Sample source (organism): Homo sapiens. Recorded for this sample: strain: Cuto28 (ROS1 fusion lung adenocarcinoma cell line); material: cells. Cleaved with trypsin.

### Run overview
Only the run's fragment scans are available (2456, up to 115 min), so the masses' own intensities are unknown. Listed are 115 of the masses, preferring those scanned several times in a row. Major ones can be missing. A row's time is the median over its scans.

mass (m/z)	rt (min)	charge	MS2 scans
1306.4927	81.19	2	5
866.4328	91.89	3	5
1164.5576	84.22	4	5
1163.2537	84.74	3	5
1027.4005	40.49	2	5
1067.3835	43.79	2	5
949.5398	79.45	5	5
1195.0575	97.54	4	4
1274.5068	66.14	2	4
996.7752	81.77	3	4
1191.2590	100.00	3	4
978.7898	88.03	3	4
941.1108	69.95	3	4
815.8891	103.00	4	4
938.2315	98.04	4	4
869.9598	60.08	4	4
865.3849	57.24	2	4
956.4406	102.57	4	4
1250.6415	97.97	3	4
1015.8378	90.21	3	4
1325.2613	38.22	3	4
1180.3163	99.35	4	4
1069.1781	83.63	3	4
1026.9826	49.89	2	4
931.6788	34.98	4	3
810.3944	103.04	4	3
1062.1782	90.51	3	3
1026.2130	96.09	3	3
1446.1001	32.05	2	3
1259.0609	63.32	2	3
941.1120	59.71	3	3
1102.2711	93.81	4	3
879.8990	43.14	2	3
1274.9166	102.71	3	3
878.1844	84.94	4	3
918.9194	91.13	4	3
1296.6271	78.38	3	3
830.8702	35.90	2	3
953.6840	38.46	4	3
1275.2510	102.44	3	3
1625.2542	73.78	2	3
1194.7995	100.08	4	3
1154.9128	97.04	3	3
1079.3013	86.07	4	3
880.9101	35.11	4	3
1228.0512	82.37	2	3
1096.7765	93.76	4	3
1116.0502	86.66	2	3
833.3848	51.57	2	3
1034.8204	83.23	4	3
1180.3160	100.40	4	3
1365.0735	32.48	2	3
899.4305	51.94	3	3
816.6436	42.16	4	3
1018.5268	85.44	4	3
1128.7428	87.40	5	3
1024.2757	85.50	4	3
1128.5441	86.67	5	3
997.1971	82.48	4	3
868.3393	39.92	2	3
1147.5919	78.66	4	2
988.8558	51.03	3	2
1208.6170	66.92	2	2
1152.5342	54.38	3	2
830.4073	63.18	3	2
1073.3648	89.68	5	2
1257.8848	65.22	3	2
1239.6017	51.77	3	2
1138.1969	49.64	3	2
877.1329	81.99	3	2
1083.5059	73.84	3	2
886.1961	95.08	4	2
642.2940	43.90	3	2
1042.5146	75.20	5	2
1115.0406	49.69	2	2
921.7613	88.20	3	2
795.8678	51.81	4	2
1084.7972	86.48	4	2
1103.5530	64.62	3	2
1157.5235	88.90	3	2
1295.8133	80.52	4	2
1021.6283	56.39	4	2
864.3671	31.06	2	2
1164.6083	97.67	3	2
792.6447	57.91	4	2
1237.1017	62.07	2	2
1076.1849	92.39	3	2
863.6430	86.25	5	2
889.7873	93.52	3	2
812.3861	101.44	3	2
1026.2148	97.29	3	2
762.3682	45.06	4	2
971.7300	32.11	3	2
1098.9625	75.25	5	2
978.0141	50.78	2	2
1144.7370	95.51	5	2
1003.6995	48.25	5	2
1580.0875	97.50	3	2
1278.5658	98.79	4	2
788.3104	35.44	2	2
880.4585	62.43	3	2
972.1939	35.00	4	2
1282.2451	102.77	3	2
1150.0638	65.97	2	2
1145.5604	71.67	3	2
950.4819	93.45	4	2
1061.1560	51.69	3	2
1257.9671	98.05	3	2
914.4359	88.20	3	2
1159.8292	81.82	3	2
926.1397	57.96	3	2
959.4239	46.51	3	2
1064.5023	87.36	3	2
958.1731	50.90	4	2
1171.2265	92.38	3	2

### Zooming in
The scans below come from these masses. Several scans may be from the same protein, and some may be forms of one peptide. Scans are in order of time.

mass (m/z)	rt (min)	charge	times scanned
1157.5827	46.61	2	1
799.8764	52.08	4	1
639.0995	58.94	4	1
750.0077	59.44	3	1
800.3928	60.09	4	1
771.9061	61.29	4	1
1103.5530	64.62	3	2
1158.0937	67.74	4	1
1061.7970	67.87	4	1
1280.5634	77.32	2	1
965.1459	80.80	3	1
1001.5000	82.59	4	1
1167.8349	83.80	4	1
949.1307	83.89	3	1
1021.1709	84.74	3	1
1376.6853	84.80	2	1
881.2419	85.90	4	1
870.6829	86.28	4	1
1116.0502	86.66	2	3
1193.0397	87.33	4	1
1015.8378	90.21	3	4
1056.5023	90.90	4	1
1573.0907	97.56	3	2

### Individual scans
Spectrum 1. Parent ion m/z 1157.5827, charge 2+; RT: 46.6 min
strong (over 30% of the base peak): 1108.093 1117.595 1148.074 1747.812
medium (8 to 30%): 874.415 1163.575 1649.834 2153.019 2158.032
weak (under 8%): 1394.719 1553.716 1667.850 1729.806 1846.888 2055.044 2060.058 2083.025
Marked peaks: y12²⁺ (874.42), y6 (1163.58), b10 (1394.72), y10 (1553.72), y12-H2O (1729.81), y12 (1747.81), y13 (1846.89)
Call: (tmtpro)-YVPPSSTDRSPY(ph)EK(tmtpro)
Estimated confidence: high
Also possible: none

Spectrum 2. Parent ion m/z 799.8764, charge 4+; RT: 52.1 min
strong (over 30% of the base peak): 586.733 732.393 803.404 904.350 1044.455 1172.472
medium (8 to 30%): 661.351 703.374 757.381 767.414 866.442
Marked peaks: y10²⁺ (586.73), b4 (661.35), b5 (732.39), y7 (904.35), y10 (1172.47)
Call: (tmtpro)-GNQGAAPIQNQQAWQQPGNPY(ph)SSSQR
Estimated confidence: low
Also possible: none

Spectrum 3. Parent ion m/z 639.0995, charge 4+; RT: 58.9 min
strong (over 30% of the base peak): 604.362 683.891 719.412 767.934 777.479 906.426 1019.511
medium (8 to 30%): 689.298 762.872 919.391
Marked peaks: y10²⁺ (683.89), y11²⁺ (719.41), y12²⁺ (767.93), y4 (777.48), b5 (906.43), b6 (1019.51)
Call: (tmtpro)-ISTY(ph)GLPAGGIQPHPQTK(tmtpro)
Estimated confidence: high
Also possible: none

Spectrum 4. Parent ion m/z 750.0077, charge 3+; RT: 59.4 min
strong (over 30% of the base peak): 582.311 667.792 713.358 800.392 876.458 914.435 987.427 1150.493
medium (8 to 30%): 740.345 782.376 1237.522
Marked peaks: y10²⁺ (667.79), b3 (713.36), b4-H2O (782.38), b4 (800.39), b5 (914.44), y7 (987.43), y8 (1150.49), y9 (1237.52)
Call: (tmtpro)-NYMSNPSYNY(ph)EIVNR
Estimated confidence: very high
Also possible: none

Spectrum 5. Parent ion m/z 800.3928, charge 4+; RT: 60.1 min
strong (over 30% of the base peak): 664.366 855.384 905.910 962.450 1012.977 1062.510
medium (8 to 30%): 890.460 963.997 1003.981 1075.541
Marked peaks: b3 (664.37), y13²⁺ (855.38), b5 (890.46), y14²⁺ (905.91), y15²⁺ (962.45), y16²⁺ (1012.98), y17²⁺ (1062.51), b7 (1075.54)
Call: (tmtpro)-MVEPENAVTITPLRPEDDY(ph)SPRER
Estimated confidence: high
Also possible: none

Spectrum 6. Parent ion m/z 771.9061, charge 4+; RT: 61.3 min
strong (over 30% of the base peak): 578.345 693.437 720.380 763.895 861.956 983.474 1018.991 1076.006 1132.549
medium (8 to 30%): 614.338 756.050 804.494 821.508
Marked peaks: b3 (578.35), b9²⁺ (614.34), y3 (693.44), b11²⁺ (720.38), b12²⁺ (763.90), y4 (821.51), b14²⁺ (861.96), b15²⁺ (983.47), b16²⁺ (1018.99), b17²⁺ (1076.01), b18²⁺ (1132.55)
Call: (tmtpro)-ATTPPNQGRPDSPVY(ph)ANLQELK(tmtpro)
Estimated confidence: high
Also possible: none

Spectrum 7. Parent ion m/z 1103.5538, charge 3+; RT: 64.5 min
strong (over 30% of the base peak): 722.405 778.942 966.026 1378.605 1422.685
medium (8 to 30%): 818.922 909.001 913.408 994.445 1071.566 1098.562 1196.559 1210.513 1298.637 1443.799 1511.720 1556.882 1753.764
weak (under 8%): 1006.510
Marked peaks: b7²⁺ (722.41), b8²⁺ (778.94), b10²⁺ (909.00), b11²⁺ (966.03), y8 (994.45), y10 (1210.51), y12 (1378.61), b7 (1443.80), b8 (1556.88)
Call: (tmtpro)-VK(tmtpro)EEGYELPYNPATDDY(ph)AVPPPR
Estimated confidence: high
Also possible: none

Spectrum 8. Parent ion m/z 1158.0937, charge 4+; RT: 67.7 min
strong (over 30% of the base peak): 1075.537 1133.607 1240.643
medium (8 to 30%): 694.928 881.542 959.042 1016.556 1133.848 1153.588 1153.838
Marked peaks: b7²⁺ (694.93), y5 (881.54), b13²⁺ (959.04), b14²⁺ (1016.56), y15²⁺ (1075.54), b16²⁺ (1133.61), precursor-H2O⁴⁺ (1153.59), precursor-NH3⁴⁺ (1153.84), b18²⁺ (1240.64)
Call: (tmtpro)-RK(tmtpro)PSVPDSASPADDSFVDPGERLY(ph)DLNMPAYVK(tmtpro)
Estimated confidence: low
Also possible: none

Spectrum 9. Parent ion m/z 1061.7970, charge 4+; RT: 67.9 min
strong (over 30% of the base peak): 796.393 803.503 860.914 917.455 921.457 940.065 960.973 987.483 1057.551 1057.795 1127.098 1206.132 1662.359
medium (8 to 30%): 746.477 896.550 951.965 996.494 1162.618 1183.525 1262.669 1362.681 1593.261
Marked peaks: y8²⁺ (746.48), b11²⁺ (796.39), y9²⁺ (803.50), b12²⁺ (860.91), y11²⁺ (896.55), b13²⁺ (917.46), b5 (921.46), y12²⁺ (940.07), b14-H2O²⁺ (951.97), b14²⁺ (960.97), b15-H2O²⁺ (987.48), b15²⁺ (996.49), y14²⁺ (1127.10), y15²⁺ (1162.62), b17²⁺ (1183.53), y16²⁺ (1206.13), y17²⁺ (1262.67), b22²⁺ (1593.26), y24²⁺ (1662.36)
Call: (tmtpro)-SREEDPTLTEEEISAMY(ph)SSVNK(tmtpro)PGQLVNK(tmtpro)
Estimated confidence: high
Also possible: none

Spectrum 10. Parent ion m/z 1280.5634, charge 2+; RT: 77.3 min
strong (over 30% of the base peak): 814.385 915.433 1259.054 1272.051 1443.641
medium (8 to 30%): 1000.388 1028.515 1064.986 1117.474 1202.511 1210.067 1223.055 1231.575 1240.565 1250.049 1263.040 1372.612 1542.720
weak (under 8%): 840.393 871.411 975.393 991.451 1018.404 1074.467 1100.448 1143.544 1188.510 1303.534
Marked peaks: no ion series assigned
Call: no reliable match

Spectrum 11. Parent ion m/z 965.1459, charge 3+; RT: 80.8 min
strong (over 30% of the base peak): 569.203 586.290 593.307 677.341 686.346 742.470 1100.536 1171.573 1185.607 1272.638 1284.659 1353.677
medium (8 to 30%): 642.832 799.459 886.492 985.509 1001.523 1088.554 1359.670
Marked peaks: internal PIY(ph)D (569.20), y8²⁺ (593.31), y4 (799.46), y5 (886.49), b5 (985.51), y6 (1001.52), y7 (1088.55), b6 (1100.54), b7 (1171.57), y8 (1185.61), y9 (1272.64), b8 (1284.66), b9-H2O (1353.68), y10 (1359.67)
Call: (tmtpro)-INPIY(ph)DALSYSSPSDSYQGK(tmtpro)
Estimated confidence: very high
Also possible: none

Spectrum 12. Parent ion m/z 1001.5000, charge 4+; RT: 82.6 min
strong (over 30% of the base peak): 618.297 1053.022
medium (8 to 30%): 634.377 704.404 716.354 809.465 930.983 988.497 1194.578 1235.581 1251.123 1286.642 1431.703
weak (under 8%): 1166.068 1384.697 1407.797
Marked peaks: y10²⁺ (618.30), b3 (634.38), b7²⁺ (704.40), y12²⁺ (716.35), b9²⁺ (809.47), b10²⁺ (930.98), b11²⁺ (988.50), b12²⁺ (1053.02), b14²⁺ (1166.07), b15²⁺ (1194.58), y10 (1235.58), b16²⁺ (1251.12), b17²⁺ (1286.64), b19²⁺ (1384.70), b7 (1407.80), y12 (1431.70)
Call: (tmtpro)-LTDPK(tmtpro)EDPIY(ph)DEPEGLAPVPPQGLY(ph)DLPR
Estimated confidence: high
Also possible: none

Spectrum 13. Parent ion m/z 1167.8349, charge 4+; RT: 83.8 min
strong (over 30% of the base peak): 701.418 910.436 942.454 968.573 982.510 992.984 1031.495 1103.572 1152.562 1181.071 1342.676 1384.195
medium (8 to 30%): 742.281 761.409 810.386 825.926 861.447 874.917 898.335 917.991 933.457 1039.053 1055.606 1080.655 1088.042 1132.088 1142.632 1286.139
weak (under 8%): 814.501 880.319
Marked peaks: y3 (701.42), b8-H3PO4²⁺ (761.41), b8²⁺ (810.39), y4 (814.50), b9-H3PO4²⁺ (825.93), b10-H3PO4²⁺ (861.45), b9²⁺ (874.92), b10²⁺ (910.44), b11-H3PO4²⁺ (917.99), y15-H2O²⁺ (933.46), y15²⁺ (942.45), y6 (968.57), b12-H3PO4²⁺ (982.51), y16²⁺ (992.98), b12²⁺ (1031.50), b13-H3PO4²⁺ (1039.05), y7 (1055.61), b4 (1080.66), b13²⁺ (1088.04), b14-H3PO4²⁺ (1103.57), b15-H3PO4²⁺ (1132.09), y8 (1142.63), b14²⁺ (1152.56), b15²⁺ (1181.07), b17²⁺ (1286.14), b18²⁺ (1342.68), b19-H2O²⁺ (1384.20)
Call: (tmtpro)-K(tmtpro)LDDQS(ph)EDEALELEGPLITPGSGSIY(ph)SSPGLYSK(tmtpro)
Estimated confidence: very high
Also possible: none

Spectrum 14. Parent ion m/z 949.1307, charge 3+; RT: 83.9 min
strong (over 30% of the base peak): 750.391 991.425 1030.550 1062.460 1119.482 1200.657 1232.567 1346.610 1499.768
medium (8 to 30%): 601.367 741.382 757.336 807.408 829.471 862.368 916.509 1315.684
Marked peaks: y5 (601.37), y14-H2O²⁺ (741.38), y14²⁺ (750.39), y15²⁺ (807.41), y7 (829.47), y8 (916.51), b4 (991.43), y9 (1030.55), b5 (1062.46), b6 (1119.48), y11 (1200.66), b7 (1232.57), y12 (1315.68), b8 (1346.61), y14 (1499.77)
Call: (tmtpro)-EQWY(ph)AGINPSDGINSEVLEAIR
Estimated confidence: very high
Also possible: none

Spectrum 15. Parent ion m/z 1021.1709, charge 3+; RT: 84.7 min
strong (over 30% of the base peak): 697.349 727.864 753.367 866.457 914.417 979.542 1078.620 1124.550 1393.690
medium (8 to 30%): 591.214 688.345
Marked peaks: y12-H2O²⁺ (688.35), y12²⁺ (697.35), b4 (753.37), b5 (866.46), y7 (914.42), b6 (979.54), b7 (1078.62), y9 (1124.55), y12 (1393.69)
Call: (tmtpro)-EFGDLLVDNM(ox)DVPATPLSAY(ph)QIPR
Estimated confidence: high
Also possible: none

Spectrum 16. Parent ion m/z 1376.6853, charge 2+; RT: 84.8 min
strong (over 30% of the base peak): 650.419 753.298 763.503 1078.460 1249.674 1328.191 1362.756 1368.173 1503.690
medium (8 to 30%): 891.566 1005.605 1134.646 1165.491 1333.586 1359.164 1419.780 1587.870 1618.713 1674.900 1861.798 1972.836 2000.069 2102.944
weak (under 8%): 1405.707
Marked peaks: b3 (650.42), y5 (753.30), b4 (763.50), b5 (891.57), b6 (1005.61), y8 (1078.46), b7 (1134.65), y9 (1165.49), b8 (1249.67), y11 (1333.59), b9 (1362.76), precursor-NH3²⁺ (1368.17), b10 (1419.78), y13 (1503.69), b12 (1587.87), y14 (1618.71), b13 (1674.90), y16 (1861.80), y17-NH3 (1972.84), b16 (2000.07), y18 (2102.94)
Call: (tmtpro)-FVVIQNEDLGPASPLDSTFY(ph)R
Estimated confidence: very high
Also possible: none

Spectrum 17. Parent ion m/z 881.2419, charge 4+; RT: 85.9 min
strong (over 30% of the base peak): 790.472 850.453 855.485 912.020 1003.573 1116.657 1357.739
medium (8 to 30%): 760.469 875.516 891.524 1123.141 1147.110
Marked peaks: y4 (790.47), b11²⁺ (850.45), y9²⁺ (855.49), b5 (875.52), y5 (891.52), y10²⁺ (912.02), b6 (1003.57), b7 (1116.66), b13²⁺ (1123.14), y13²⁺ (1147.11), b17-H2O²⁺ (1357.74)
Call: (ac)-ATLK(tmtpro)DQLIY(ph)NLLK(tmtpro)EEQTPQNK(tmtpro)
Estimated confidence: high
Also possible: none

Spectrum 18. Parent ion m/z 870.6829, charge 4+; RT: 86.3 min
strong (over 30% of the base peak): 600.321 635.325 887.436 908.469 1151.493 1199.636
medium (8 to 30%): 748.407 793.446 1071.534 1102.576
Marked peaks: y10²⁺ (600.32), y5 (635.33), y6 (748.41), b4 (793.45), y15²⁺ (887.44), b5 (908.47), y9 (1102.58), b6 (1151.49), y10 (1199.64)
Call: (tmtpro)-IPYDDY(ph)PVVFLPAYENPPAWIPPHER
Estimated confidence: high
Also possible: none

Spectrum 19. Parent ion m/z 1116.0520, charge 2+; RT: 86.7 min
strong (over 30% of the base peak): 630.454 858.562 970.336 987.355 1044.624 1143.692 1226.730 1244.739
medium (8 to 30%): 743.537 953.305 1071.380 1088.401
Marked peaks: b3 (630.45), b4 (743.54), b5 (858.56), y8-NH3 (970.34), y8 (987.36), b7 (1044.62), y9-NH3 (1071.38), y9 (1088.40), b8 (1143.69), b9-H2O (1226.73), b9 (1244.74)
Call: (tmtpro)-VLLLDGEVTPY(ph)ANTNNN
Estimated confidence: high
Also possible: none

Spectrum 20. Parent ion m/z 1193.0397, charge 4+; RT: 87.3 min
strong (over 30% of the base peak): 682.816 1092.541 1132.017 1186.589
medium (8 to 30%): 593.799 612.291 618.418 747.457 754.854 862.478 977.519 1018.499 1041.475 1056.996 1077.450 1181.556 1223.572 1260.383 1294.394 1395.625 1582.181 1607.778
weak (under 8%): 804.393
Marked peaks: y12²⁺ (593.80), b3 (618.42), b4 (747.46), b5 (862.48), b6 (977.52), y10 (1018.50), b7 (1092.54), y21²⁺ (1132.02), y22²⁺ (1181.56), y12 (1186.59), b8 (1223.57), b10 (1395.63), b12 (1607.78)
Call: (tmtpro)-SLLEDDDMGDLVDAEEY(ph)LVPQQGFFC(cam)PDPAPGAGGMVHHR
Estimated confidence: high
Also possible: none

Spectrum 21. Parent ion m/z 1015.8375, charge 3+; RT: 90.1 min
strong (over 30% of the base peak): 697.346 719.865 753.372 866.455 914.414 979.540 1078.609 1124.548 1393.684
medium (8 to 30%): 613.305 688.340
Relative to scan 15, the neutral mass is about 16.00 Da lighter. The peaks in common include that scan's b4, b5, b6, b7, y7, y9, y12 and y12²⁺.
Marked peaks: y10²⁺ (613.31), y12-H2O²⁺ (688.34), y12²⁺ (697.35), b4 (753.37), b5 (866.46), y7 (914.41), b6 (979.54), b7 (1078.61), y9 (1124.55), y12 (1393.68)
Call: (tmtpro)-EFGDLLVDNMDVPATPLSAY(ph)QIPR
Estimated confidence: high
Also possible: none

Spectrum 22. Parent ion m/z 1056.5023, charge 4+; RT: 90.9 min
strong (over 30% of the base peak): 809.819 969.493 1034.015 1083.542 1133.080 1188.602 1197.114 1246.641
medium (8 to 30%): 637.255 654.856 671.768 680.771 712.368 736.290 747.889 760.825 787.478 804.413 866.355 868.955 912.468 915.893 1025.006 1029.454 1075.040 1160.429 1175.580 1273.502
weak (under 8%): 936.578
Marked peaks: y8²⁺ (654.86), y9²⁺ (712.37), y10²⁺ (747.89), y12²⁺ (868.96), y13²⁺ (912.47), y5 (936.58), y14²⁺ (969.49), y15-H2O²⁺ (1025.01), y15²⁺ (1034.02), y16-NH3²⁺ (1075.04), y16²⁺ (1083.54), y17²⁺ (1133.08), b6 (1160.43), y18-NH3²⁺ (1188.60), y18²⁺ (1197.11), y19²⁺ (1246.64), b7 (1273.50)
Call: (tmtpro)-S(ph)TSY(ph)QELSEELVQVVENSELADEQDK(tmtpro)ETVR
Estimated confidence: low
Also possible: (tmtpro)-STS(ph)Y(ph)QELSEELVQVVENSELADEQDK(tmtpro)ETVR, very low; (tmtpro)-ST(ph)SY(ph)QELSEELVQVVENSELADEQDK(tmtpro)ETVR, very low; (tmtpro)-S(ph)TS(ph)YQELSEELVQVVENSELADEQDK(tmtpro)ETVR, very low
Localization is not certain.

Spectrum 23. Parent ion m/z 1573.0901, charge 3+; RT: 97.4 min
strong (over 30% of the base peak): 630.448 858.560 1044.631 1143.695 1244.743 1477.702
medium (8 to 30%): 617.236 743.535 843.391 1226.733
Marked peaks: b3 (630.45), b4 (743.54), b5 (858.56), b7 (1044.63), b8 (1143.70), b9-H2O (1226.73), b9 (1244.74), y14 (1477.70)
Call: (tmtpro)-VLLLDGEVTPY(ph)ANTNNNAVDC(cam)NQVQLPQSDSSLQSLETSV
Estimated confidence: very low
Also possible: (tmtpro)-VLLLDGEVTPYANT(ph)NNNAVDC(cam)NQVQLPQSDSSLQSLETSV, very low
Localization is not certain.

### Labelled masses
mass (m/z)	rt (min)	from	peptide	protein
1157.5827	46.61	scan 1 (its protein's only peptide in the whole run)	(tmtpro)-YVPPSSTDRSPY(ph)EK(tmtpro)	MUC1 (rests on one peptide)
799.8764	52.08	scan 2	(tmtpro)-GNQGAAPIQNQQAWQQPGNPY(ph)SSSQR (uncertain)	CYSRT1, if the peptide is right
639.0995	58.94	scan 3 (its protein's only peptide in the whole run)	(tmtpro)-ISTY(ph)GLPAGGIQPHPQTK(tmtpro)	CD2AP (rests on one peptide)
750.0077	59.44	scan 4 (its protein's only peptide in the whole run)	(tmtpro)-NYMSNPSYNY(ph)EIVNR	DYNC1H1 (rests on one peptide)
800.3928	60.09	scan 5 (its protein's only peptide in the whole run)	(tmtpro)-MVEPENAVTITPLRPEDDY(ph)SPRER	SCRIB (rests on one peptide)
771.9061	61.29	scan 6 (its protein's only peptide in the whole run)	(tmtpro)-ATTPPNQGRPDSPVY(ph)ANLQELK(tmtpro)	ARHGAP12 (rests on one peptide)
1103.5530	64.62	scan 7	(tmtpro)-VK(tmtpro)EEGYELPYNPATDDY(ph)AVPPPR	DOK1
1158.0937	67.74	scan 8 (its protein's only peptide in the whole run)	(tmtpro)-RK(tmtpro)PSVPDSASPADDSFVDPGERLY(ph)DLNMPAYVK(tmtpro) (uncertain)	NCK1, if the peptide is right (rests on one peptide)
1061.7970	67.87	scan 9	(tmtpro)-SREEDPTLTEEEISAMY(ph)SSVNK(tmtpro)PGQLVNK(tmtpro)	PAG1
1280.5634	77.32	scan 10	unassigned	-
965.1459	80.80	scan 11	(tmtpro)-INPIY(ph)DALSYSSPSDSYQGK(tmtpro)	NECTIN2
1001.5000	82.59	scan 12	(tmtpro)-LTDPK(tmtpro)EDPIY(ph)DEPEGLAPVPPQGLY(ph)DLPR	DOK1
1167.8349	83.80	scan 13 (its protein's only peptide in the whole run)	(tmtpro)-K(tmtpro)LDDQS(ph)EDEALELEGPLITPGSGSIY(ph)SSPGLYSK(tmtpro)	FERMT2 (rests on one peptide)
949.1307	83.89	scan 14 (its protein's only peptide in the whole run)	(tmtpro)-EQWY(ph)AGINPSDGINSEVLEAIR	MISP (rests on one peptide)
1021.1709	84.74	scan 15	(tmtpro)-EFGDLLVDNM(ox)DVPATPLSAY(ph)QIPR	GAB2
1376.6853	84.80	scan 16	(tmtpro)-FVVIQNEDLGPASPLDSTFY(ph)R	ERBB2
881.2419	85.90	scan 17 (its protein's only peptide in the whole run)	(ac)-ATLK(tmtpro)DQLIY(ph)NLLK(tmtpro)EEQTPQNK(tmtpro)	LDHA (rests on one peptide)
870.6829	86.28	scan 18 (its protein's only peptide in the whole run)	(tmtpro)-IPYDDY(ph)PVVFLPAYENPPAWIPPHER	PDZD11 (rests on one peptide)
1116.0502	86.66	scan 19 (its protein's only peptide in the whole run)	(tmtpro)-VLLLDGEVTPY(ph)ANTNNN	ATP2B4 (rests on one peptide)
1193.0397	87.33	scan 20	(tmtpro)-SLLEDDDMGDLVDAEEY(ph)LVPQQGFFC(cam)PDPAPGAGGMVHHR	ERBB2
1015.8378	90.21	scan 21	(tmtpro)-EFGDLLVDNMDVPATPLSAY(ph)QIPR	GAB2
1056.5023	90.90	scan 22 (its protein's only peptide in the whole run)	(tmtpro)-S(ph)TSY(ph)QELSEELVQVVENSELADEQDK(tmtpro)ETVR (site uncertain)	PACC1 (rests on one peptide)
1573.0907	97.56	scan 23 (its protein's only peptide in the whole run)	(tmtpro)-VLLLDGEVTPY(ph)ANTNNNAVDC(cam)NQVQLPQSDSSLQSLETSV (only a guess)	ATP2B4, if the peptide is right (rests on one peptide)

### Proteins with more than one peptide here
- Scans 7 and 12: 2 peptides of Docking protein 1 (DOK1, Q99704). These scans cover residues 353-381 and 393-415 of its 481 residues.
- Scans 16 and 20: 2 peptides of Receptor tyrosine-protein kinase erbB-2 (ERBB2, P04626). These scans cover residues 986-1046 of its 1255 residues.